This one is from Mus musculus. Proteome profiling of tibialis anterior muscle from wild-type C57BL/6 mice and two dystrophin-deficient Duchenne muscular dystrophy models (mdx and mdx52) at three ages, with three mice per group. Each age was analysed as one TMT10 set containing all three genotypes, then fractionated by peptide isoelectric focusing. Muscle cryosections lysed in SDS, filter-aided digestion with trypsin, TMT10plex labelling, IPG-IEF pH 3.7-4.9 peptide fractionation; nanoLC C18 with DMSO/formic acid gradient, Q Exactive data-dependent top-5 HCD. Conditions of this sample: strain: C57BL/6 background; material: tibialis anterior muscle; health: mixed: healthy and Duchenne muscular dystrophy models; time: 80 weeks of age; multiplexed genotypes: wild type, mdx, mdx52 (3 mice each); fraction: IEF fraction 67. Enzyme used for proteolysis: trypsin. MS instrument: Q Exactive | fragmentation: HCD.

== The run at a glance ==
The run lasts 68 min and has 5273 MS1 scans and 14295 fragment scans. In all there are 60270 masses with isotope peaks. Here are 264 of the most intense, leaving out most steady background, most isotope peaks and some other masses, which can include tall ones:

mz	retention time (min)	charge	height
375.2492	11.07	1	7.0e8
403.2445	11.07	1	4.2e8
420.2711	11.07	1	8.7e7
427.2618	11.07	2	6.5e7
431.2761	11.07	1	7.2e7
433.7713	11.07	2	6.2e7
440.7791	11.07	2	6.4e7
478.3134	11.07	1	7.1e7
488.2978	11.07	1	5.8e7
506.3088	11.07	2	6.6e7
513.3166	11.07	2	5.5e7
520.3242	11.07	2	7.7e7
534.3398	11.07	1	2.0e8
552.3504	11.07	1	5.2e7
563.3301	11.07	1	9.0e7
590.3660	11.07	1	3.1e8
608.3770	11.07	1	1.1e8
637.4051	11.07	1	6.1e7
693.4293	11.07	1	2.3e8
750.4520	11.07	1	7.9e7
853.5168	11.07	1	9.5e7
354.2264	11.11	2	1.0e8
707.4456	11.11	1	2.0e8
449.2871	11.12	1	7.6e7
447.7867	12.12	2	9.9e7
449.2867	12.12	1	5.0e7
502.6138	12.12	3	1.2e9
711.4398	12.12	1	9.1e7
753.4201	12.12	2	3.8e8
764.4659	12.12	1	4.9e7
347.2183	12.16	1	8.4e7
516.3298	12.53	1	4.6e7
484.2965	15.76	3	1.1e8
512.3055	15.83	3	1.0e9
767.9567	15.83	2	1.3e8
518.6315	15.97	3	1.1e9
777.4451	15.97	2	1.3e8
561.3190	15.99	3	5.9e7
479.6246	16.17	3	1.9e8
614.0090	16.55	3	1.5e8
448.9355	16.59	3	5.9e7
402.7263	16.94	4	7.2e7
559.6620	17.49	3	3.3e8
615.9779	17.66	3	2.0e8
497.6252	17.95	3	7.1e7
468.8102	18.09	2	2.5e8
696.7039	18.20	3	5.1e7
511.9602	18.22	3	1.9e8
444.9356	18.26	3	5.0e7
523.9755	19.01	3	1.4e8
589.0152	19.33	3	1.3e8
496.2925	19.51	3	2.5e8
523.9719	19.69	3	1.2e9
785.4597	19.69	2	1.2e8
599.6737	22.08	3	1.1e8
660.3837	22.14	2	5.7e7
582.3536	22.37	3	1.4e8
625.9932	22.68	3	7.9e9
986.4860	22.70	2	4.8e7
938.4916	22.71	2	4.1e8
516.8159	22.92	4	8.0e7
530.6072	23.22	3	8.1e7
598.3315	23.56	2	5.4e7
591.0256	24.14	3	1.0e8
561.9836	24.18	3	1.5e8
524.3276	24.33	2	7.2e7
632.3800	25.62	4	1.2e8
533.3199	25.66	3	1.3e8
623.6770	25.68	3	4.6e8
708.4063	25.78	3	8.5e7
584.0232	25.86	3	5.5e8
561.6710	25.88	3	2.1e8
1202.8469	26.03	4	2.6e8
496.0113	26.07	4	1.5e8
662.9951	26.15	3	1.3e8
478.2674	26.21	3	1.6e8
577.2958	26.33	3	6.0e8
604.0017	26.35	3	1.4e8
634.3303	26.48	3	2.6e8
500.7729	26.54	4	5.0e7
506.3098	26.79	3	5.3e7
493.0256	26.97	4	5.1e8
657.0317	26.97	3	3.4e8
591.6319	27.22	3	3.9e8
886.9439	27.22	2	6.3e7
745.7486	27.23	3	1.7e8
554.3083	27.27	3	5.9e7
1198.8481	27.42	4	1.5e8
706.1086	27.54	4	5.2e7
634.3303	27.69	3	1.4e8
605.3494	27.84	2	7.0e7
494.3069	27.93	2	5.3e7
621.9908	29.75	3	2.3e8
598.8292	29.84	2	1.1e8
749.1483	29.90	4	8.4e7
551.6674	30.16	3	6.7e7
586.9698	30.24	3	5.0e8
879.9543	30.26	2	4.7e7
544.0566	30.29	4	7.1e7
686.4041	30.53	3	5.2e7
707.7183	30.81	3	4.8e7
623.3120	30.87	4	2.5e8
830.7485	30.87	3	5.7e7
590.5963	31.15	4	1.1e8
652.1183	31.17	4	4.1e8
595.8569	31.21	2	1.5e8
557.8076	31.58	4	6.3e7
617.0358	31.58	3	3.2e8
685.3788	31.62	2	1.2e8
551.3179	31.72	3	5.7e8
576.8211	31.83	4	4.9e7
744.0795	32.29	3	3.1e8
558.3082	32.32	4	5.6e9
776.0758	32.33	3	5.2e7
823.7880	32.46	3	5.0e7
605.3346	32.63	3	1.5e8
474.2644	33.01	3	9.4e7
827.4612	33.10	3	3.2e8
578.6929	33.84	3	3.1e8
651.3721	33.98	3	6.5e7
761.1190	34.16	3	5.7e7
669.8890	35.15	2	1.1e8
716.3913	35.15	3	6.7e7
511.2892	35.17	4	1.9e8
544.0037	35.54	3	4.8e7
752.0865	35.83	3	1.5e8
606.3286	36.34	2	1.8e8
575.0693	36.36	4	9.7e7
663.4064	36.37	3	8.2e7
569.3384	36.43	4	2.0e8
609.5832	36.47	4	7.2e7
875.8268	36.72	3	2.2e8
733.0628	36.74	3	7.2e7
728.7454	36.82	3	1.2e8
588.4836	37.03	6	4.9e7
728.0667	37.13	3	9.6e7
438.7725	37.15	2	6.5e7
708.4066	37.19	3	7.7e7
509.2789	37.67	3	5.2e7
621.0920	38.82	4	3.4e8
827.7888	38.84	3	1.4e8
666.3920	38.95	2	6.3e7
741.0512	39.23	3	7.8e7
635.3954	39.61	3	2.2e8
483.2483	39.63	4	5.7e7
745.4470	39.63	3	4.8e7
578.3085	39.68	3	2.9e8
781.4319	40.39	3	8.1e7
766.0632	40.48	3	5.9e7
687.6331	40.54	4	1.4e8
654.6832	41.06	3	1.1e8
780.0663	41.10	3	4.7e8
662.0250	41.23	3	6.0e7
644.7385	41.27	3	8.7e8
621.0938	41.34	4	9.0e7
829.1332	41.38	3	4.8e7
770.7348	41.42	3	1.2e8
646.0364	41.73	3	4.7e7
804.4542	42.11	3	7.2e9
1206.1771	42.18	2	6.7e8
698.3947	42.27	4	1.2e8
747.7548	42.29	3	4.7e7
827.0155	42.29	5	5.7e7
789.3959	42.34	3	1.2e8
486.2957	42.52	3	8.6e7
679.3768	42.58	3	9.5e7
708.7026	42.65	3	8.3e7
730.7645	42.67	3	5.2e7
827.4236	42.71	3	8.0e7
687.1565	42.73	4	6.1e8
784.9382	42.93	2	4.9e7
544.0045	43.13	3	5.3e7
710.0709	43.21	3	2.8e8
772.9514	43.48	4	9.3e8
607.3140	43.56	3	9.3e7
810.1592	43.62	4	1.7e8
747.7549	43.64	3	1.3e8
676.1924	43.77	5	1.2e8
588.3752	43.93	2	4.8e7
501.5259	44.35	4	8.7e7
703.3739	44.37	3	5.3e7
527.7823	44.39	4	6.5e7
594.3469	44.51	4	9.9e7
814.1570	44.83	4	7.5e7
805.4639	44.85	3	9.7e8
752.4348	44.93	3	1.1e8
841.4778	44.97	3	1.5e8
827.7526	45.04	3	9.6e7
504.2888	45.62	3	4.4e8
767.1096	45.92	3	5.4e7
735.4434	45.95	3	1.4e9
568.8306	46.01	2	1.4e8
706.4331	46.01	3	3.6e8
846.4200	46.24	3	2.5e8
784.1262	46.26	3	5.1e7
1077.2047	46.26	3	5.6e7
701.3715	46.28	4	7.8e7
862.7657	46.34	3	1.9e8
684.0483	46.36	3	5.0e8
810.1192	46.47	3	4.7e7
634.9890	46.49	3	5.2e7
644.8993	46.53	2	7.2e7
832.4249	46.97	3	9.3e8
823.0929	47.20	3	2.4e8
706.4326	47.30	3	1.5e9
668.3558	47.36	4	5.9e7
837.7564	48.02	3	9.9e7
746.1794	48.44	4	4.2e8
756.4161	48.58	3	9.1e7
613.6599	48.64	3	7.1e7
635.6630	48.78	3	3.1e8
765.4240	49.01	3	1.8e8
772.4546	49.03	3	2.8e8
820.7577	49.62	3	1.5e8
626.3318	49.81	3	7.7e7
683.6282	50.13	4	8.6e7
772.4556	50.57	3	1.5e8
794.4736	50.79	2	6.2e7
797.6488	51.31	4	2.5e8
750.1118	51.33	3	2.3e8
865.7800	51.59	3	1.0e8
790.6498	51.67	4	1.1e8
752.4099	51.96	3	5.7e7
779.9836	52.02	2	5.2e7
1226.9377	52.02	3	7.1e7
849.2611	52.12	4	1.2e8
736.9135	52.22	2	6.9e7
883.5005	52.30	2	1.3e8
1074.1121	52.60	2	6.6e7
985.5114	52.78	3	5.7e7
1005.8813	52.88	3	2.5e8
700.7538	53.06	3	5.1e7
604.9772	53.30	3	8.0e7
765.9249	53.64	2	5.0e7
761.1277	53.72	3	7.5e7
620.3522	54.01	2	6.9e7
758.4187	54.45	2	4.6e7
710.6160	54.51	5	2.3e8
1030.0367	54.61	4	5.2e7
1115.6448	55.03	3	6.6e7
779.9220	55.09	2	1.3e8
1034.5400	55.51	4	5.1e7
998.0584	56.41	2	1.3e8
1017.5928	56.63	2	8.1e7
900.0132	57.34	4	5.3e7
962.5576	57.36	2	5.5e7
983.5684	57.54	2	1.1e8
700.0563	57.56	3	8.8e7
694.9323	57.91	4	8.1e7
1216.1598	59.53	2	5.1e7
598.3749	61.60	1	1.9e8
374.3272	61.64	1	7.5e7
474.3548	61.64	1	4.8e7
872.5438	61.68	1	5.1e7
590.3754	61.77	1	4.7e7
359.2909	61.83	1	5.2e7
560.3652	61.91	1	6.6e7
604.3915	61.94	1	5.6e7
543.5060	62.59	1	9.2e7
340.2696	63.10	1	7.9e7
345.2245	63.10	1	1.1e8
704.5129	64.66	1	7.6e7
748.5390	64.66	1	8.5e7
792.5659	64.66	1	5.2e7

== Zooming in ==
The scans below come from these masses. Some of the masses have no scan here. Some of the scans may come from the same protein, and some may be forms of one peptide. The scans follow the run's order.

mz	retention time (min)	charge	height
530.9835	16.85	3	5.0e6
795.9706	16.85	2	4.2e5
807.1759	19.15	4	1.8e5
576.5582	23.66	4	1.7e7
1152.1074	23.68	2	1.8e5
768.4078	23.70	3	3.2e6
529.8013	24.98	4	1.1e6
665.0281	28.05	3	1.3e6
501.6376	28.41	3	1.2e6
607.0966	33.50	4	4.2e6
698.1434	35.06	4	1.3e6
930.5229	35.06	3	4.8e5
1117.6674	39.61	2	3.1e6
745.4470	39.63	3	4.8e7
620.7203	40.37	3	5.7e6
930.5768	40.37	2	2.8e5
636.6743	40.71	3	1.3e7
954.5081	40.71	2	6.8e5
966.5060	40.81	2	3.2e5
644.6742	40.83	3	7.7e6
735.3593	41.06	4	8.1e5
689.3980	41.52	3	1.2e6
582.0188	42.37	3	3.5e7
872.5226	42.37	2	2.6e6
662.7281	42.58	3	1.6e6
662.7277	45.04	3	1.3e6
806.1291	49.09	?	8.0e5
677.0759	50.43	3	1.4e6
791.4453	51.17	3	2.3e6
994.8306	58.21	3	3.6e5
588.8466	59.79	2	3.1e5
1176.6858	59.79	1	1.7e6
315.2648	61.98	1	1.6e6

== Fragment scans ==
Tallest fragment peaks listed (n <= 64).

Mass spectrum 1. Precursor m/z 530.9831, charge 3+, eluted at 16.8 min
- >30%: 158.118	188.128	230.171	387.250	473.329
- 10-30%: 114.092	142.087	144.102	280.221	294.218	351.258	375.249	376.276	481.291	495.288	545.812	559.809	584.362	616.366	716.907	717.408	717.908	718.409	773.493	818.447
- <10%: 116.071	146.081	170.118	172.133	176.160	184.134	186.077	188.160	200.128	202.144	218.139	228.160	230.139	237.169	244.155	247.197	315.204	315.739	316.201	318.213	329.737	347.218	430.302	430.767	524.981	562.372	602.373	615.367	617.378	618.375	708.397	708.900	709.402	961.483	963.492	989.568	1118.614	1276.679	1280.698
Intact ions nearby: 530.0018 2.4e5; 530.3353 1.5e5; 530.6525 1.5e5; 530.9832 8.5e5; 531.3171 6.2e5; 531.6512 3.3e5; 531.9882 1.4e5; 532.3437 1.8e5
Assigned peaks:
376.276  y1+ +K[TMT6plex]
473.329  y2+ +P
237.169  y2++
602.373  y3+ +E
818.447  y5+ +SE
294.218  b1++ +[TMT6plex]-K[TMT6plex]
329.737  b2++ +A
773.493  b3+ +D
387.250  b3++
430.767  b4++ +S
989.568  b5+ +E
495.288  b5++
1118.614  b6+ +E
559.809  b6++
584.362  y3-H2O+
524.981  parent-H2O+++
230.171  cleaved tag
Candidate: [TMT6plex]-K[TMT6plex]ADSEEPK[TMT6plex]
Reliability: 99%

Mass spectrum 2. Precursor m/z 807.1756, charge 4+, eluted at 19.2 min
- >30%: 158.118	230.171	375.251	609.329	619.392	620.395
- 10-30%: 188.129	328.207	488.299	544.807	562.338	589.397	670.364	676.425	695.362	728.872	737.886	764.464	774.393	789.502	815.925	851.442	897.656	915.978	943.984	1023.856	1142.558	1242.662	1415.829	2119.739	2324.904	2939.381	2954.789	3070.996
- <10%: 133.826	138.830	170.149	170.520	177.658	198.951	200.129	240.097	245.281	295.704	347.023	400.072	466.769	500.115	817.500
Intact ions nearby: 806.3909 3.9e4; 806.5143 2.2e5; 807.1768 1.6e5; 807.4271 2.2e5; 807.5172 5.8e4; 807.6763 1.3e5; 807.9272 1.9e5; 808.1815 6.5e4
Assigned peaks:
589.397  y3+ +GK[TMT6plex]R
1242.662  y10+
670.364  y11++ +P
544.807  b7++
609.329  b8++ +E
737.886  b11++ +P[Oxidation]GS
815.925  b13++ +VG
851.442  b14++ +A
943.984  b16++ +QG
728.872  b11-H2O++
230.171  cleaved tag
Candidate: [TMT6plex]-GESGNK[TMT6plex]GEP[Oxidation]GSVGAQGPPGPSGEEGK[TMT6plex]R
Reliability: 40%

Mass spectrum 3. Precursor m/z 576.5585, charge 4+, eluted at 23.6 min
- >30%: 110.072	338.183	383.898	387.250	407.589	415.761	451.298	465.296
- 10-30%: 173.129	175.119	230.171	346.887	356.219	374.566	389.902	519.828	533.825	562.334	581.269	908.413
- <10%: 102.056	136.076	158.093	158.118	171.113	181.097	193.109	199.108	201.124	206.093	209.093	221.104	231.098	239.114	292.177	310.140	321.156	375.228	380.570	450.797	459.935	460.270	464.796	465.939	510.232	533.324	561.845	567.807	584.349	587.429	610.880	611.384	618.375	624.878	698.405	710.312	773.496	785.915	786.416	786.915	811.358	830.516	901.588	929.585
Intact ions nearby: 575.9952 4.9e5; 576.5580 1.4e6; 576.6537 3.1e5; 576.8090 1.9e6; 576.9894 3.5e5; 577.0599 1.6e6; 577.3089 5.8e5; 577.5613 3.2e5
Assigned peaks:
175.119  y1+ +R
338.183  y2+ +Y
510.232  y4+ +GD
581.269  y5+ +A
710.312  y6+ +E
811.358  y7+ +T
908.413  y8+ +P
587.429  b1+ +[TMT6plex]-K[TMT6plex]
773.496  b3+ +AD
387.250  b3++
830.516  b4+ +G
415.761  b4++
929.585  b5+ +V
465.296  b5++
533.825  b6++ +H
356.219  b6+++
584.349  b7++ +T
389.902  b7+++
698.405  b9++ +VE
465.939  b9+++
158.093  y1-NH3+
321.156  y2-NH3+
624.878  b8-H2O++
901.588  a5+
171.113  internal-PT-CO
173.129  internal-TV-CO
181.097  internal-PT-H2O
199.108  internal-PT
201.124  internal-TV
221.104  internal-HT-H2O
231.098  internal-TE
239.114  internal-HT
102.056  imm(E)
110.072  imm(H)
136.076  imm(Y)
230.171  cleaved tag
Candidate: [TMT6plex]-K[TMT6plex]ADGVHTVEPTEAGDYR
Reliability: 99%

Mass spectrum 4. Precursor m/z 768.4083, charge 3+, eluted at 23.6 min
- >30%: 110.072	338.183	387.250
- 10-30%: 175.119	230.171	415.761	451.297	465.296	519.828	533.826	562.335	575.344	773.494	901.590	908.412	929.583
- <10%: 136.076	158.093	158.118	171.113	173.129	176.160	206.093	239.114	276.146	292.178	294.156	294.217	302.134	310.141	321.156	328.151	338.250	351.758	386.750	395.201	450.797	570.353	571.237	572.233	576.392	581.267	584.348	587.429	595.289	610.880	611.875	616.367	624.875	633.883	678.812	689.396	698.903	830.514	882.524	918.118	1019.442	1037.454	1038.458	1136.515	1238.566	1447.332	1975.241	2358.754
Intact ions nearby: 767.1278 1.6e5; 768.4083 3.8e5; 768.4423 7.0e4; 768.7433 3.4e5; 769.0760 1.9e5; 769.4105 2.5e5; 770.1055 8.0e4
Same neutral mass as scan 3, at another charge and at about the same time. The peaks in common include scan 3's b5+, b5++, b6++, b7++, y1+, y2+, y5+ and y8+.
Assigned peaks:
175.119  y1+ +R
338.183  y2+ +Y
581.267  y5+ +AGD
908.412  y8+ +PTE
1037.454  y9+ +E
1136.515  y10+ +V
587.429  b1+ +[TMT6plex]-K[TMT6plex]
294.217  b1++
773.494  b3+ +AD
387.250  b3++
830.514  b4+ +G
415.761  b4++
929.583  b5+ +V
465.296  b5++
533.826  b6++ +H
584.348  b7++ +T
633.883  b8++ +V
158.093  y1-NH3+
321.156  y2-NH3+
1019.442  y9-H2O+
678.812  y12-H2O++
575.344  b7-H2O++
624.875  b8-H2O++
689.396  b9-H2O++
901.590  a5+
239.114  internal-HT
294.156  internal-GVH
302.134  internal-TEA
310.141  internal-EPT-H2O
328.151  internal-EPT
571.237  internal-PTEAGD
110.072  imm(H)
136.076  imm(Y)
230.171  cleaved tag
Candidate: [TMT6plex]-K[TMT6plex]ADGVHTVEPTEAGDYR
Reliability: 99%

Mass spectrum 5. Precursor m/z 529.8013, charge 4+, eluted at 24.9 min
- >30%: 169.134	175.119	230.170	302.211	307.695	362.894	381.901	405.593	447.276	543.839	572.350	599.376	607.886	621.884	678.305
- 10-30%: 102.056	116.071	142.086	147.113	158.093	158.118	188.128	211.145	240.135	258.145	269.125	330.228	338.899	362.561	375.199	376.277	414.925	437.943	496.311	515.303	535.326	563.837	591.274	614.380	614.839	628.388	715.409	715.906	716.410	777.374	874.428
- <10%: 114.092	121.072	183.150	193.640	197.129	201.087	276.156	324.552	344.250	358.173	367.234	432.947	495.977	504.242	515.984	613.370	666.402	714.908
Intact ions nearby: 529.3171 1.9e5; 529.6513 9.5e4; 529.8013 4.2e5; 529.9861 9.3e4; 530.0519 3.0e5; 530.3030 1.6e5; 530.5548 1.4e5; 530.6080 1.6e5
Assigned peaks:
175.119  y1+ +R
375.199  y3+ +AE
504.242  y4+ +E
591.274  y5+ +S
678.305  y6+ +S
777.374  y7+ +V
874.428  y8+ +P
193.640  b1++ +[TMT6plex]-R
614.380  b3+ +LD
307.695  b3++
324.552  b4+++ +K[TMT6plex]
543.839  b5++ +D
362.894  b5+++
572.350  b6++ +G
381.901  b6+++
621.884  b7++ +V
414.925  b7+++
447.276  b8+++ +P
158.093  y1-NH3+
358.173  y3-NH3+
535.326  b5-NH3++
563.837  b6-NH3++
613.370  b7-NH3++
169.134  internal-VP-CO
197.129  internal-VP
201.087  internal-EA
102.056  imm(E)
230.170  cleaved tag
Candidate: [TMT6plex]-RLDK[TMT6plex]DGVPVSSEAER
Reliability: 99%

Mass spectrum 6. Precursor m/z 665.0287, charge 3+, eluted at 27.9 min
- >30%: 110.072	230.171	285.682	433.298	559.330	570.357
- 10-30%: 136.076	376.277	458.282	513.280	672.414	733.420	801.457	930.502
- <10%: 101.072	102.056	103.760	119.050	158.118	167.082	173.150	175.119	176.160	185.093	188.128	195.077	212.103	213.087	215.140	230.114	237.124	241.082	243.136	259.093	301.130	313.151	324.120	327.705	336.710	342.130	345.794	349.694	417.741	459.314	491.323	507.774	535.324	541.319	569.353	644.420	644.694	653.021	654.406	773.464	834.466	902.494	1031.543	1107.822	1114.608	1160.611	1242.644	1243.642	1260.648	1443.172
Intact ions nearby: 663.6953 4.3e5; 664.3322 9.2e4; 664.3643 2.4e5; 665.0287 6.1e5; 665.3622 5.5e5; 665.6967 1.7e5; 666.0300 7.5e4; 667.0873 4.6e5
Assigned peaks:
376.277  y1+ +K[TMT6plex]
433.298  y2+ +G
570.357  y3+ +H
285.682  y3++
733.420  y4+ +Y
834.466  y5+ +T
417.741  y5++
458.282  b1+ +[TMT6plex]-K[Succinyl]
559.330  b2+ +T
672.414  b3+ +L
336.710  b3++
801.457  b4+ +E
930.502  b5+ +E
1031.543  b6+ +T
1260.648  b8+ +QT
541.319  b2-H2O+
654.406  b3-H2O+
327.705  b3-H2O++
1242.644  b8-H2O+
644.420  a3+
773.464  a4+
212.103  internal-TQ-H2O
215.140  internal-TL
230.114  internal-TQ
241.082  internal-EE-H2O
243.136  internal-LE
259.093  internal-EE
301.130  internal-YH
101.072  imm(Q)
102.056  imm(E)
110.072  imm(H)
136.076  imm(Y)
230.171  cleaved tag
1243.642  b8-H2O+ isotope
Candidate: [TMT6plex]-K[Succinyl]TLEETQTYHGK[TMT6plex]
Reliability: 90%

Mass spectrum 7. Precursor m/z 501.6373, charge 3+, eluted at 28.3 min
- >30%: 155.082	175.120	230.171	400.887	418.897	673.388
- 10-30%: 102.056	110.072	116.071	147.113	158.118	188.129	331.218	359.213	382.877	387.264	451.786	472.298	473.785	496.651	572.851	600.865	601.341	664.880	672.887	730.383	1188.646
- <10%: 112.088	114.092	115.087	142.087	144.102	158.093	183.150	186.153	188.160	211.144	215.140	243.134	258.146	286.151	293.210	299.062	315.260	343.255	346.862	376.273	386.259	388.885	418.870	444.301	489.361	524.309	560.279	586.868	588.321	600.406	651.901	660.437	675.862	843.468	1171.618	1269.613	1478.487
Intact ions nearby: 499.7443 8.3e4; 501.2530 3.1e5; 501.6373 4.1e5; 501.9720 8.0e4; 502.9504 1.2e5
Assigned peaks:
175.120  y1+ +R
660.437  y3+ +K[TMT6plex]Q
387.264  y4++ +L
451.786  y5++ +E
572.851  y7++ +IE
359.213  b1+ +[TMT6plex]-E
472.298  b2+ +I
601.341  b3+ +E
730.383  b4+ +E
843.468  b5+ +L
600.865  b6++ +K[TMT6plex]
158.093  y1-NH3+
286.151  y2-NH3+
331.218  a1+
444.301  a2+
102.056  imm(E)
112.088  imm(R-NH3)
230.171  cleaved tag
Candidate: [TMT6plex]-EIEELK[TMT6plex]QR
Reliability: 99%

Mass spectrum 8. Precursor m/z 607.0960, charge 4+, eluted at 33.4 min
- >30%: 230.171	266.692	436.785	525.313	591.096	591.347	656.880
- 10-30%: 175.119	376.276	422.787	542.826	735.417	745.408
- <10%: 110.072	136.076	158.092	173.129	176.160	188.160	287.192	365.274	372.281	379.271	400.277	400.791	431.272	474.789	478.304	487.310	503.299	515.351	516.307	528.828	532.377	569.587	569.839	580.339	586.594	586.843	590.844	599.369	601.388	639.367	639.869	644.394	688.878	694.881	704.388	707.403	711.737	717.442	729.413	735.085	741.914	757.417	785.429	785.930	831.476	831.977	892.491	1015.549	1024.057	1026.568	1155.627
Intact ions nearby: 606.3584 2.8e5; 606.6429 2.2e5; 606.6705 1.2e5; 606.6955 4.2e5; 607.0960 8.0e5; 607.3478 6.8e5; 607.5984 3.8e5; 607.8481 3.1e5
Assigned peaks:
175.119  y1+ +R
532.377  y2+ +K[TMT6plex]
266.692  y2++
431.272  y5++ +SIE
474.789  y6++ +S
525.313  y7++ +T
639.367  y9++ +LD
287.192  b1+ +[TMT6plex]-G
400.277  b2+ +L
379.271  b3++ +K[TMT6plex]
436.785  b4++ +D
688.878  b8++
158.092  y1-NH3+
515.351  y2-NH3+
644.394  y3-NH3+
516.307  y7-H2O++
694.881  y10-H2O++
372.281  a2+
591.096  parent-CH4SO++++
230.171  cleaved tag
591.347  parent-CH4SO++++ isotope
639.869  y9++ isotope
Candidate: [TMT6plex]-GLK[TMT6plex]DM[Oxidation]ELDTSSIEK[TMT6plex]R
Reliability: 99%

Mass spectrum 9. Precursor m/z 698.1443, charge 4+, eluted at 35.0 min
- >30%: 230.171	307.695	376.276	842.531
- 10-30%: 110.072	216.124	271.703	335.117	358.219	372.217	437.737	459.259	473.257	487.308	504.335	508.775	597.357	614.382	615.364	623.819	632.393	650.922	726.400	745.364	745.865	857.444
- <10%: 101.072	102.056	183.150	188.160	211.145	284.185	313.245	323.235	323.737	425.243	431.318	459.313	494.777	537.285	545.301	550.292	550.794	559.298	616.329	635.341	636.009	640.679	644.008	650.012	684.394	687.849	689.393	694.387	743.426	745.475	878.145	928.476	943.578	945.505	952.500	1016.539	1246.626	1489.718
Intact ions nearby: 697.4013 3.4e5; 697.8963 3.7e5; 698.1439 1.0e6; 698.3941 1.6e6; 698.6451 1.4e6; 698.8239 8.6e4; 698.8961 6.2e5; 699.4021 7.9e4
Assigned peaks:
376.276  y1+ +K[TMT6plex]
504.335  y2+ +Q
632.393  y3+ +Q
745.475  y4+ +L
842.531  y5+ +P
943.578  y6+ +T
650.922  y7++ +K[TMT6plex]
614.382  b3+ +[TMT6plex]-IRD
307.695  b3++
743.426  b4+ +Q[Deamidated]
372.217  b4++
437.737  b5++ +M
945.505  b6+ +A
473.257  b6++
1016.539  b7+ +A
508.775  b7++
559.298  b8++ +T
1246.626  b9+ +E
623.819  b9++
687.849  b10++ +Q
1489.718  b11+ +D
745.364  b11++
616.329  b12+++ +K[TMT6plex]
650.012  b13+++ +T
487.308  y2-NH3+
615.364  y3-NH3+
597.357  b3-NH3+
726.400  b4-NH3+
857.444  b5-NH3+
928.476  b6-NH3+
550.292  b8-H2O++
183.150  internal-PL-CO
211.145  internal-PL
431.318  internal-K[TMT6plex]T-CO
459.313  internal-K[TMT6plex]T
101.072  imm(Q)
102.056  imm(E)
230.171  cleaved tag
745.865  b11++ isotope
Candidate: [TMT6plex]-IRDQ[Deamidated]MAATEQDK[TMT6plex]TPLQQK[TMT6plex]
Reliability: 99%

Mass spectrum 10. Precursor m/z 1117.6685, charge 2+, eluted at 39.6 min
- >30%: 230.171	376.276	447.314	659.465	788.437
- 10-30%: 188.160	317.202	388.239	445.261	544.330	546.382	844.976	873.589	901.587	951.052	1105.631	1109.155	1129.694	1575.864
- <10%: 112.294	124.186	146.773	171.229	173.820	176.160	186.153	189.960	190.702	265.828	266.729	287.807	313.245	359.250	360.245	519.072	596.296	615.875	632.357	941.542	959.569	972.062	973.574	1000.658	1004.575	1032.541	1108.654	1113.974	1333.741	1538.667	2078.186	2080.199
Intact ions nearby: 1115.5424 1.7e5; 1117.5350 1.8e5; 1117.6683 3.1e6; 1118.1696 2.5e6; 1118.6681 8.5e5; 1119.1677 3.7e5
Assigned peaks:
376.276  y1+ +K[TMT6plex]
447.314  y2+ +A
546.382  y3+ +V
659.465  y4+ +L
1004.575  y7+ +TED
1105.631  y8+ +T
1333.741  y10+ +VE
959.569  y14++
317.202  b1+ +[TMT6plex]-S
388.239  b2+ +A
445.261  b3+ +G
544.330  b4+ +V
901.587  b5+ +K[TMT6plex]
1000.658  b6+ +V
1129.694  b7+ +E
615.875  b8++ +T
1575.864  b11+ +TED
788.437  b11++
844.976  b12++ +L
359.250  y1-NH3+
951.052  y14-NH3++
360.245  a2+
873.589  a5+
1108.654  parent-H2O++
1109.155  parent-NH3++
230.171  cleaved tag
Candidate: [TMT6plex]-SAGVK[TMT6plex]VETTEDLVAK[TMT6plex]
Reliability: 99%

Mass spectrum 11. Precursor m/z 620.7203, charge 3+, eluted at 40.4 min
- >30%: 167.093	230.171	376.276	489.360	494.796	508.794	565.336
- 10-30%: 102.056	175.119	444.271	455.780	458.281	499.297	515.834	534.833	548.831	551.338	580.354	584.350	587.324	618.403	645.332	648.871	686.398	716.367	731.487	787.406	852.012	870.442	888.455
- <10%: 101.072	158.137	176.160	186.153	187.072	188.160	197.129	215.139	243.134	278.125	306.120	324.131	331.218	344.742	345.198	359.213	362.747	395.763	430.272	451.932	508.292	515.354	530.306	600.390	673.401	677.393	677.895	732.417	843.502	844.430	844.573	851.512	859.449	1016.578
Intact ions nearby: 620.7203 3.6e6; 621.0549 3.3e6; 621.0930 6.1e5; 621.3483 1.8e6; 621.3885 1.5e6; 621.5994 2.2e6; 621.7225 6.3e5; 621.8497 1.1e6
Assigned peaks:
376.276  y1+ +K[TMT6plex]
489.360  y2+ +L
618.403  y3+ +E
731.487  y4+ +L
844.573  y5+ +I
359.213  b1+ +[TMT6plex]-E
444.271  b4++ +K[TMT6plex]GN
1016.578  b5+ +E
508.794  b5++
565.336  b6++ +I
686.398  b8++ +LE
600.390  y3-H2O+
677.393  b8-H2O++
331.218  a1+
102.056  imm(E)
230.171  cleaved tag
677.895  b8-H2O++ isotope
Candidate: [TMT6plex]-EK[TMT6plex]GNEILELK[TMT6plex]
Reliability: 99%

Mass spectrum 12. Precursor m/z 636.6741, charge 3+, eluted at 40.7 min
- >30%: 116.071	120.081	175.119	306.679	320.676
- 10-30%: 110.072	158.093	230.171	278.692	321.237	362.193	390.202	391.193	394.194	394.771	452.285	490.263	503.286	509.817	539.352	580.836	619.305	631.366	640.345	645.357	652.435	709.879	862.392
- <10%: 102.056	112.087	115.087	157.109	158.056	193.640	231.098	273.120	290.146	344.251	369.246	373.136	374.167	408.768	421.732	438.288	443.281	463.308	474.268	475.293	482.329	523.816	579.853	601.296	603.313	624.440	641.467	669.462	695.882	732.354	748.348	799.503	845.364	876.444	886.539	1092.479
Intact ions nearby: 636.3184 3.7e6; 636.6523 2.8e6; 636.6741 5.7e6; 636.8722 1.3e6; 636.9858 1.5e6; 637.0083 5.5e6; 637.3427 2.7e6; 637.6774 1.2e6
Assigned peaks:
175.119  y1+ +R
290.146  y2+ +D
391.193  y3+ +T
490.263  y4+ +V
619.305  y5+ +E
748.348  y6+ +E
862.392  y7+ +N
1092.479  y9+ +SE[Methyl]
193.640  b1++ +[TMT6plex]-R
278.692  b3++ +IG
669.462  b4+ +I
408.768  b5++ +F
452.285  b6++ +S
523.816  b7++ +E[Methyl]
580.836  b8++ +N
645.357  b9++ +E
709.879  b10++ +E
157.109  y1-H2O+
158.093  y1-NH3+
273.120  y2-NH3+
374.167  y3-NH3+
601.296  y5-H2O+
845.364  y7-NH3+
482.329  b2-NH3+
539.352  b3-NH3+
652.435  b4-NH3+
799.503  b5-NH3+
886.539  b6-NH3+
443.281  b6-H2O++
641.467  a4+
231.098  internal-SE[Methyl]
373.136  internal-NEE
102.056  imm(E)
112.087  imm(R-NH3)
120.081  imm(F)
230.171  cleaved tag
Candidate: [TMT6plex]-RIGIFSE[Methyl]NEEVTDR
Reliability: 90%

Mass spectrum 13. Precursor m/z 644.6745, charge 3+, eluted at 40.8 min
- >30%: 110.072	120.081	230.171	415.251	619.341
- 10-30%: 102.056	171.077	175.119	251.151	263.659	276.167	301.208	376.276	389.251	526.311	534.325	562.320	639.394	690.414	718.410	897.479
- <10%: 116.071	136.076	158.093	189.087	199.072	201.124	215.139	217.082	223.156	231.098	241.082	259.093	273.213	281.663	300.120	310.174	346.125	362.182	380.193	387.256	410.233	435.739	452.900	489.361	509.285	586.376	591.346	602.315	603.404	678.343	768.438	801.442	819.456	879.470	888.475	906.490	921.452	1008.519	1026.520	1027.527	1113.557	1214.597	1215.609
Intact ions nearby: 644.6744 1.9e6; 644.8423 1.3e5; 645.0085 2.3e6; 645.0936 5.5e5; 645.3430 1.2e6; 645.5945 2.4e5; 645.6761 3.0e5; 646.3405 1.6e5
Assigned peaks:
175.119  y1+ +R
276.167  y2+ +T
389.251  y3+ +L
526.311  y4+ +H
263.659  y4++
639.394  y5+ +L
768.438  y6+ +E
897.479  y7+ +E
1026.520  y8+ +E
1113.557  y9+ +S
1214.597  y10+ +T
301.208  b1+ +[TMT6plex]-A
415.251  b2+ +N
562.320  b3+ +F
619.341  b4+ +G
718.410  b5+ +V
819.456  b6+ +T
906.490  b7+ +S
158.093  y1-NH3+
509.285  y4-NH3+
879.470  y7-H2O+
1008.519  y8-H2O+
602.315  b4-NH3+
801.442  b6-H2O+
888.475  b7-H2O+
273.213  a1+
387.256  a2+
534.325  a3+
591.346  a4+
690.414  a5+
171.077  internal-TS-H2O
189.087  internal-TS
199.072  internal-SE-H2O
201.124  internal-VT
215.139  internal-LT
217.082  internal-SE
223.156  internal-LH-CO
231.098  internal-EE-CO
241.082  internal-EE-H2O
251.151  internal-LH
259.093  internal-EE
346.125  internal-SEE
362.182  internal-ELH-H2O
380.193  internal-ELH
102.056  imm(E)
110.072  imm(H)
120.081  imm(F)
230.171  cleaved tag
1027.527  y8+ isotope
1215.609  y10+ isotope
Candidate: [TMT6plex]-ANFGVTSEEELHLTR
Reliability: 99%

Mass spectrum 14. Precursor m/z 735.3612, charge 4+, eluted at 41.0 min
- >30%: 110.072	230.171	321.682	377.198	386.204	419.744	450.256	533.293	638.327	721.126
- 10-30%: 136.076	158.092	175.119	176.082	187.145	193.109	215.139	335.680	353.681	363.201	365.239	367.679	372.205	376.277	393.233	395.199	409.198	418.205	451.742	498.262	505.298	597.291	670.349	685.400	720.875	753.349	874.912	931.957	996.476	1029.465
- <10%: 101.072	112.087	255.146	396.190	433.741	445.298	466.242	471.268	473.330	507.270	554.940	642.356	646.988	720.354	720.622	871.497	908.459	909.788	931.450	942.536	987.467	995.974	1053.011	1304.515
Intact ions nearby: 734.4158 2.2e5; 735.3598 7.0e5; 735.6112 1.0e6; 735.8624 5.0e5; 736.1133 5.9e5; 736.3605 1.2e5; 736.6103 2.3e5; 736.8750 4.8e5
Assigned peaks:
175.119  y1+ +R
466.242  y3+ +QY
638.327  y5+ +TA
753.349  y6+ +D
1029.465  y8+ +FE
1304.515  y10+ +C[Carbamidomethyl]D
874.912  y12++ +SK[TMT6plex]
931.450  y13++ +I
995.974  y14++ +E
393.233  b1+ +[TMT6plex]-Y
450.256  b2+ +G
597.291  b3+ +M[Oxidation]
367.679  b4++ +H
418.205  b5++ +T
158.092  y1-NH3+
987.467  y14-NH3++
533.293  b3-CH4SO+
670.349  b4-CH4SO+
409.198  b5-H2O++
365.239  a1+
720.354  internal-SK[TMT6plex]C[Carbamidomethyl]D
101.072  imm(Q)
110.072  imm(H)
112.087  imm(R-NH3)
136.076  imm(Y)
230.171  cleaved tag
931.957  y13++ isotope
996.476  y14++ isotope
Candidate: [TMT6plex]-YGM[Oxidation]HTLEISK[TMT6plex]C[Carbamidomethyl]DFEDTAQYR
Reliability: 99%

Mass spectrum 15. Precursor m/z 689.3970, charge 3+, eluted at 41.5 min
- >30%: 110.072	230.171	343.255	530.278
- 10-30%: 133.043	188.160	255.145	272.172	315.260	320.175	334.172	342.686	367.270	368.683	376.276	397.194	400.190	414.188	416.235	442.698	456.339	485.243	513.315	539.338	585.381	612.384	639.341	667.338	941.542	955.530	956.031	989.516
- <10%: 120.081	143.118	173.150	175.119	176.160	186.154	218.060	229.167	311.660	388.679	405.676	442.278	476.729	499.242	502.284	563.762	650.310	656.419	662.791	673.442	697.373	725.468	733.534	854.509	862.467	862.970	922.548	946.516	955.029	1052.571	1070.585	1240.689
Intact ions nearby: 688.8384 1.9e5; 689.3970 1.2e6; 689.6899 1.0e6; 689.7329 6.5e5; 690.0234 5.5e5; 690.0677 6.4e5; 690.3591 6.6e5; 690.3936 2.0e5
Assigned peaks:
376.276  y1+ +K[TMT6plex]
733.534  y2+ +K[TMT6plex]
367.270  y2++
539.338  y5++ +TNE
862.467  y10++
343.255  b1+ +[TMT6plex]-I
456.339  b2+ +L
585.381  b3+ +E
656.419  b4+ +A
989.516  b6+ +W[Dioxidation]D
697.373  y7-NH3++
315.260  a1+
230.171  cleaved tag
862.970  y10++ isotope
Candidate: [TMT6plex]-ILEAW[Dioxidation]DTNEK[TMT6plex]K[TMT6plex]
Reliability: 85%

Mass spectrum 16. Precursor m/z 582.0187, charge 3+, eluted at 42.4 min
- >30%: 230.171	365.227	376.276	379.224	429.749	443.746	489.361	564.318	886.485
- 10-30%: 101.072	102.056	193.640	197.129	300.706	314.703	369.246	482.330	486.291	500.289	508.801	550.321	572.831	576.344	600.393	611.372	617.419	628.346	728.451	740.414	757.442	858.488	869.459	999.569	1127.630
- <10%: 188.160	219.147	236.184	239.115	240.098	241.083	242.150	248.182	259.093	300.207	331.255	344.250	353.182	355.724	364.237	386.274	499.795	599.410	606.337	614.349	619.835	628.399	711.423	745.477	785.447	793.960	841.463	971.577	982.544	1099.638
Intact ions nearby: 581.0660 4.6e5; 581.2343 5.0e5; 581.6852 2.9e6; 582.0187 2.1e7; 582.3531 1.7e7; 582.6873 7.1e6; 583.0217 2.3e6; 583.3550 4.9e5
Assigned peaks:
376.276  y1+ +K[TMT6plex]
489.361  y2+ +L
617.419  y3+ +Q
745.477  y4+ +Q
386.274  b1+ +[TMT6plex]-R
193.640  b1++
628.399  b3+ +LE
314.703  b3++
757.442  b4+ +E
379.224  b4++
886.485  b5+ +E
443.746  b5++
999.569  b6+ +L
500.289  b6++
1127.630  b7+ +Q
564.318  b7++
628.346  b8++ +Q
599.410  y3-H2O+
728.451  y4-NH3+
614.349  y8-H2O++
482.330  b2-NH3+
611.372  b3-NH3+
740.414  b4-NH3+
869.459  b5-NH3+
982.544  b6-NH3+
619.835  b8-NH3++
858.488  a5+
971.577  a6+
1099.638  a7+
576.344  parent-NH3+++
241.083  internal-EE-H2O
242.150  internal-LQ
259.093  internal-EE
101.072  imm(Q)
102.056  imm(E)
230.171  cleaved tag
Candidate: [TMT6plex]-RLEEELQQLK[TMT6plex]
Reliability: 99%

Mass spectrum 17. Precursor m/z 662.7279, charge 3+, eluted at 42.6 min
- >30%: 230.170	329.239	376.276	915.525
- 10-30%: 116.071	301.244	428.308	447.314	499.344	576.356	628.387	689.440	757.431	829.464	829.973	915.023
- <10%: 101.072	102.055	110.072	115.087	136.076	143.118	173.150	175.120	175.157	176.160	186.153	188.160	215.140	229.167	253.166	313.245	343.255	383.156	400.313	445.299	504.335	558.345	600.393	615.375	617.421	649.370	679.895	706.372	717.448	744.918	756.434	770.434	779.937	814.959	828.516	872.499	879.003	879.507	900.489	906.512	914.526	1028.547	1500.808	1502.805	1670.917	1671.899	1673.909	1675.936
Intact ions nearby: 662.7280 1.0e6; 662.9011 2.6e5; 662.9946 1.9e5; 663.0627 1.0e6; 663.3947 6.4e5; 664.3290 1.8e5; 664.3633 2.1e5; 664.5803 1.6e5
Assigned peaks:
376.276  y1+ +K[TMT6plex]
447.314  y2+ +A
576.356  y3+ +E
689.440  y4+ +L
615.375  y8++
679.895  y9++ +E
779.937  y11++ +AE
829.464  y12++ +V
329.239  b1+ +[TMT6plex]-V
428.308  b2+ +V
499.344  b3+ +A
628.387  b4+ +E
757.431  b5+ +E
900.489  b6+ +E[Methyl]
1028.547  b7+ +Q
649.370  b9++ +LR
770.434  b11++ +LE
558.345  y3-H2O+
828.516  y5-NH3+
301.244  a1+
400.313  a2+
600.393  a4+
872.499  a6+
101.072  imm(Q)
102.055  imm(E)
230.170  cleaved tag
829.973  y12++ isotope
Candidate: [TMT6plex]-VVAEEE[Methyl]QLRLEAK[TMT6plex]
Reliability: 90%

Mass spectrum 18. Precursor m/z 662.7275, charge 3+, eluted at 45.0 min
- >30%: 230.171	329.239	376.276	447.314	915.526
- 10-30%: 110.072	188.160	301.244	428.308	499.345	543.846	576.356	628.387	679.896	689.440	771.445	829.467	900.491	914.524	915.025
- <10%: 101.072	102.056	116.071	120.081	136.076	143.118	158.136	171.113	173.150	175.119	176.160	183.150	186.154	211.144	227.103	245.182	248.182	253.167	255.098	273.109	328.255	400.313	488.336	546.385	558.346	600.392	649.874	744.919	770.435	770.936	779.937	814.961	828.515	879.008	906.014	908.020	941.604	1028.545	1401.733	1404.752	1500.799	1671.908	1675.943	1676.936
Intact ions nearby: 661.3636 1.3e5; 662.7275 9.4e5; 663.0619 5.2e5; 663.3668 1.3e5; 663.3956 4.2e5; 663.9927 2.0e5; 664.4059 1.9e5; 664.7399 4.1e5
The same precursor as scan 17, but 2 min later. A modification may sit on another residue here, which would move the fragments between the two sites. Recurring here: that scan's b11++, y1+, y2+, y3+, y4+, y9++, y11++ and y12++.
Assigned peaks:
376.276  y1+ +K[TMT6plex]
447.314  y2+ +A
576.356  y3+ +E
689.440  y4+ +L
543.846  y7++ +QLR
679.896  y9++ +E[Methyl]E
779.937  y11++ +AE
829.467  y12++ +V
329.239  b1+ +[TMT6plex]-V
428.308  b2+ +V
499.345  b3+ +A
628.387  b4+ +E
771.445  b5+ +E[Methyl]
900.491  b6+ +E
1028.545  b7+ +Q
770.435  b11++
558.346  y3-H2O+
828.515  y5-NH3+
941.604  y6-NH3+
770.936  y11-H2O++
301.244  a1+
400.313  a2+
600.392  a4+
143.118  internal-VA-CO
171.113  internal-VA
255.098  internal-EE[Methyl]-H2O
273.109  internal-EE[Methyl]
101.072  imm(Q)
102.056  imm(E)
230.171  cleaved tag
Candidate: [TMT6plex]-VVAEE[Methyl]EQLRLEAK[TMT6plex]
Reliability: 90%

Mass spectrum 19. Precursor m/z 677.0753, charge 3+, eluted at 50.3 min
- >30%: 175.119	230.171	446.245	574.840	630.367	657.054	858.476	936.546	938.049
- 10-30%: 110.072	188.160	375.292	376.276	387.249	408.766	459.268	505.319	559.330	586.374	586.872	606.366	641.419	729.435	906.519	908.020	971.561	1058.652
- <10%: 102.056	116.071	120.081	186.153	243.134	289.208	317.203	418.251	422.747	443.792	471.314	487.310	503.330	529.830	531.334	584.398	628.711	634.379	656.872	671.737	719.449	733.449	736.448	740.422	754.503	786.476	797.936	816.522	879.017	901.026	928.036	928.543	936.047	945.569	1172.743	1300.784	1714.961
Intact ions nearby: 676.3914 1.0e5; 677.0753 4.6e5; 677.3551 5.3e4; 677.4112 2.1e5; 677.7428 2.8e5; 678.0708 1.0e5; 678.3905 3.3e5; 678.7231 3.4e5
Assigned peaks:
175.119  y1+ +R
459.268  y4+ +GQV
816.522  y5+ +K[TMT6plex]
408.766  y5++
945.569  y6+ +E
1058.652  y7+ +L
529.830  y7++
586.374  y8++ +I
1300.784  y9+ +E
317.203  b1+ +[TMT6plex]-S
446.245  b2+ +E
559.330  b3+ +L
630.367  b4+ +A
729.435  b5+ +V
858.476  b6+ +E
971.561  b7+ +I
928.543  y6-NH3+
289.208  a1+
418.251  a2+
531.334  a3+
102.056  imm(E)
230.171  cleaved tag
586.872  y8++ isotope
Candidate: [TMT6plex]-SELAVEILEK[TMT6plex]GQVR
Reliability: 99%

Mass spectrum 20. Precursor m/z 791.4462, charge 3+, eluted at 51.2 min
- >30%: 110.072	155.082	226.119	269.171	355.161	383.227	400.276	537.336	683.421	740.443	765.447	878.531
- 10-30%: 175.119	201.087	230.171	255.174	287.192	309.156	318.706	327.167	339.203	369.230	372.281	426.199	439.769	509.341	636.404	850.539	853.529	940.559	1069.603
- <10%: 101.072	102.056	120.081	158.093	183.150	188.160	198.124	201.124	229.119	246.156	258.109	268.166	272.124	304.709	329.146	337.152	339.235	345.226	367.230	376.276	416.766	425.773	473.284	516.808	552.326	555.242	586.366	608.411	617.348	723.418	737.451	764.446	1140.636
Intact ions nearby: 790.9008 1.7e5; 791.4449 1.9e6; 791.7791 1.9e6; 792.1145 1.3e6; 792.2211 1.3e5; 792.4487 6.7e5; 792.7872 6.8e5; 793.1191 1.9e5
Assigned peaks:
175.119  y1+ +R
246.156  y2+ +A
345.226  y3+ +V
473.284  y4+ +Q
586.366  y5+ +L
683.421  y6+ +P
740.443  y7+ +G
853.529  y8+ +L
940.559  y9+ +S
1069.603  y10+ +E
1140.636  y11+ +A
287.192  b1+ +[TMT6plex]-G
400.276  b2+ +I
537.336  b3+ +H
269.171  b3++
636.404  b4+ +V
318.706  b4++
765.447  b5+ +E
383.227  b5++
878.531  b6+ +I
439.769  b6++
516.808  b8++ +PG
552.326  b9++ +A
158.093  y1-NH3+
723.418  y7-NH3+
372.281  a2+
509.341  a3+
608.411  a4+
737.451  a5+
850.539  a6+
155.082  internal-PG
201.087  internal-AQ[Deamidated]
201.124  internal-SL
226.119  internal-PGA
229.119  internal-VE
258.109  internal-GAQ[Deamidated]
268.166  internal-IPG
272.124  internal-AQ[Deamidated]A
329.146  internal-GAQ[Deamidated]A
339.203  internal-PLQ
355.161  internal-PGAQ[Deamidated]
426.199  internal-PGAQ[Deamidated]A
555.242  internal-PGAQ[Deamidated]AE
101.072  imm(Q)
102.056  imm(E)
110.072  imm(H)
230.171  cleaved tag
Candidate: [TMT6plex]-GIHVEIPGAQ[Deamidated]AESLGPLQVAR
Reliability: 70%
Next best: [TMT6plex]-GIHVEIPGAQAESLGPLQVAR selected as M+1 [25%]

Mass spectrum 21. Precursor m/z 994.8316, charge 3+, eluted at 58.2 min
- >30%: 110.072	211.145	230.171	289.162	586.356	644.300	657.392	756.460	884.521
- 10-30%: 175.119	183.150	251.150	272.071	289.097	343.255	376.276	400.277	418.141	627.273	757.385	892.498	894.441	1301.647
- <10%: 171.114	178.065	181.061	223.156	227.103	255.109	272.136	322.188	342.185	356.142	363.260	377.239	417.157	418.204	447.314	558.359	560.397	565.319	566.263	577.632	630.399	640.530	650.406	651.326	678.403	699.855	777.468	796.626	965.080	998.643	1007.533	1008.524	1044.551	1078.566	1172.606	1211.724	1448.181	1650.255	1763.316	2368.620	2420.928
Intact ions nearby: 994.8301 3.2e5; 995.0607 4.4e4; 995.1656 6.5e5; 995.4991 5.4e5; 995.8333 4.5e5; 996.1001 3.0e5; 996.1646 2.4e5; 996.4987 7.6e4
Assigned peaks:
175.119  y1+ +R
289.162  y2+ +N
418.204  y3+ +E
644.300  y5+ +PE
757.385  y6+ +I
894.441  y7+ +H
1007.533  y8+ +L
1078.566  y9+ +A
343.255  b1+ +[TMT6plex]-L
400.277  b2+ +G
586.356  b3+ +W
657.392  b4+ +A
756.460  b5+ +V
884.521  b6+ +Q
1044.551  b7+ +C[Carbamidomethyl]
1172.606  b8+ +Q
1301.647  b9+ +E
272.136  y2-NH3+
627.273  y5-NH3+
558.359  a3+
171.114  internal-AV
183.150  internal-PL-CO
211.145  internal-PL
223.156  internal-LH-CO
227.103  internal-EP
251.150  internal-LH
289.097  internal-QC[Carbamidomethyl]
322.188  internal-ALH
342.185  internal-PLM
417.157  internal-QC[Carbamidomethyl]Q
418.141  internal-C[Carbamidomethyl]QE
110.072  imm(H)
230.171  cleaved tag
Candidate: [TMT6plex]-LGWAVQC[Carbamidomethyl]QEPLMMMALHIPEENR
Reliability: 99%

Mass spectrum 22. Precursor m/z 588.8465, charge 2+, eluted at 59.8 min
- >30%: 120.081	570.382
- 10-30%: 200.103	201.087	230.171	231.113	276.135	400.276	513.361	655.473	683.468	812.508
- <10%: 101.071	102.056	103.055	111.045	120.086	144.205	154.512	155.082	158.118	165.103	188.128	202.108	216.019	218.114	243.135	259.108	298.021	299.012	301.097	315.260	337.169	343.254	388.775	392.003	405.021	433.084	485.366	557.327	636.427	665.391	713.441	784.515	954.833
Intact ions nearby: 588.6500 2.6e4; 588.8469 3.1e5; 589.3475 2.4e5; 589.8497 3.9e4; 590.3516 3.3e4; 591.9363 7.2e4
Assigned peaks:
218.114  y2+ +QA
343.254  b1+ +[TMT6plex]-L
400.276  b2+ +G
513.361  b3+ +L
570.382  b4+ +G
683.468  b5+ +L
812.508  b6+ +E
200.103  y2-H2O+
201.087  y2-NH3+
315.260  a1+
485.366  a3+
655.473  a5+
784.515  a6+
243.135  internal-LE
276.135  internal-FQ
101.071  imm(Q)
102.056  imm(E)
120.081  imm(F)
230.171  cleaved tag
Candidate: [TMT6plex]-LGLGLEFQA
Reliability: 99%

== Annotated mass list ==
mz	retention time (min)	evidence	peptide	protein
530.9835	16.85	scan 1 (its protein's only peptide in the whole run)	[TMT6plex]-K[TMT6plex]ADSEEPK[TMT6plex]	Nup153 (rests on one peptide)
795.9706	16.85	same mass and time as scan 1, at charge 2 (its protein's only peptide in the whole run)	[TMT6plex]-K[TMT6plex]ADSEEPK[TMT6plex]	Nup153 (rests on one peptide)
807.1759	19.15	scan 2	[TMT6plex]-GESGNK[TMT6plex]GEP[Oxidation]GSVGAQGPPGPSGEEGK[TMT6plex]R (only a guess)	Col1a2, if the peptide is right
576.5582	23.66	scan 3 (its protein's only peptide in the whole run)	[TMT6plex]-K[TMT6plex]ADGVHTVEPTEAGDYR	Tmed1 (rests on one peptide)
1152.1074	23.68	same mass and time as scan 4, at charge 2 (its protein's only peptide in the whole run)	[TMT6plex]-K[TMT6plex]ADGVHTVEPTEAGDYR	Tmed1 (rests on one peptide)
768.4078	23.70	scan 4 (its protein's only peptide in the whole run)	[TMT6plex]-K[TMT6plex]ADGVHTVEPTEAGDYR	Tmed1 (rests on one peptide)
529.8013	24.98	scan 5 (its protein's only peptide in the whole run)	[TMT6plex]-RLDK[TMT6plex]DGVPVSSEAER	Ergic3 (rests on one peptide)
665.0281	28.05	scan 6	[TMT6plex]-K[Succinyl]TLEETQTYHGK[TMT6plex]	Myom1
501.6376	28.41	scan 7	[TMT6plex]-EIEELK[TMT6plex]QR	Tpr
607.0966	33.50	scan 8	[TMT6plex]-GLK[TMT6plex]DM[Oxidation]ELDTSSIEK[TMT6plex]R	Ryr1
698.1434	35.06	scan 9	[TMT6plex]-IRDQ[Deamidated]MAATEQDK[TMT6plex]TPLQQK[TMT6plex]	Atp2a1
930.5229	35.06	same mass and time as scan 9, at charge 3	[TMT6plex]-IRDQ[Deamidated]MAATEQDK[TMT6plex]TPLQQK[TMT6plex]	Atp2a1
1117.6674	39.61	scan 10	[TMT6plex]-SAGVK[TMT6plex]VETTEDLVAK[TMT6plex]	Etfb
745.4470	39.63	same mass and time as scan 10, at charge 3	[TMT6plex]-SAGVK[TMT6plex]VETTEDLVAK[TMT6plex]	Etfb
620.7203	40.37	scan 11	[TMT6plex]-EK[TMT6plex]GNEILELK[TMT6plex]	Tpr
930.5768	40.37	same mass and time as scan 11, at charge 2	[TMT6plex]-EK[TMT6plex]GNEILELK[TMT6plex]	Tpr
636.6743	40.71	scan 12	[TMT6plex]-RIGIFSE[Methyl]NEEVTDR	Atp2a1
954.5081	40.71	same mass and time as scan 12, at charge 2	[TMT6plex]-RIGIFSE[Methyl]NEEVTDR	Atp2a1
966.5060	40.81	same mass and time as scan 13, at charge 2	[TMT6plex]-ANFGVTSEEELHLTR	Ryr1
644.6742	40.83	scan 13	[TMT6plex]-ANFGVTSEEELHLTR	Ryr1
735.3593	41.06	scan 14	[TMT6plex]-YGM[Oxidation]HTLEISK[TMT6plex]C[Carbamidomethyl]DFEDTAQYR	Myom1
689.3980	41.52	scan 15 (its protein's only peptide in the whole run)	[TMT6plex]-ILEAW[Dioxidation]DTNEK[TMT6plex]K[TMT6plex]	Ppp6r3 (rests on one peptide)
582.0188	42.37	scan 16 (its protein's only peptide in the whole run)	[TMT6plex]-RLEEELQQLK[TMT6plex]	Ckap4 (rests on one peptide)
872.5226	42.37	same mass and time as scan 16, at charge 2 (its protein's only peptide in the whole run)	[TMT6plex]-RLEEELQQLK[TMT6plex]	Ckap4 (rests on one peptide)
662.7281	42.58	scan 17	[TMT6plex]-VVAEEE[Methyl]QLRLEAK[TMT6plex]	Ryr1
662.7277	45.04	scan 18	[TMT6plex]-VVAEE[Methyl]EQLRLEAK[TMT6plex]	Ryr1
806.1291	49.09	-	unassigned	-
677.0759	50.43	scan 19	[TMT6plex]-SELAVEILEK[TMT6plex]GQVR	Myom1
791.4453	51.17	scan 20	[TMT6plex]-GIHVEIPGAQ[Deamidated]AESLGPLQVAR (uncertain)	Etfb
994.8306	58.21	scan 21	[TMT6plex]-LGWAVQC[Carbamidomethyl]QEPLMMMALHIPEENR	Ryr1
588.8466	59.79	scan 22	[TMT6plex]-LGLGLEFQA	Vdac1
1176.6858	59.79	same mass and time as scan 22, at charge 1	[TMT6plex]-LGLGLEFQA	Vdac1
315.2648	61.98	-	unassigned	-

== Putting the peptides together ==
- Scans 6, 14 and 19: 3 peptides of Myomesin-1 (Myom1, Q62234). These scans cover residues 237-248, 313-332 and 1230-1243 of its 1667 residues.
- Scans 7 and 11: 2 peptides of Nucleoprotein TPR (Tpr, F6ZDS4). These scans cover residues 288-297 and 1647-1654 of its 2431 residues.
- Scans 8, 13, 17, 18 and 21: 4 peptides of Ryanodine receptor 1 (Ryr1, E9PZQ0). These scans cover residues 1625-1647, 2663-2677, 2941-2955 and 3373-3385 of its 5035 residues.
- Scans 9 and 12: 2 peptides of Sarcoplasmic/endoplasmic reticulum calcium ATPase 1 (Atp2a1, Q8R429). These scans cover residues 235-252 and 638-651 of its 994 residues.
- Scans 10 and 20: 2 peptides of Electron transfer flavoprotein subunit beta (Etfb, Q9DCW4). These scans cover residues 86-106 and 234-248 of its 255 residues.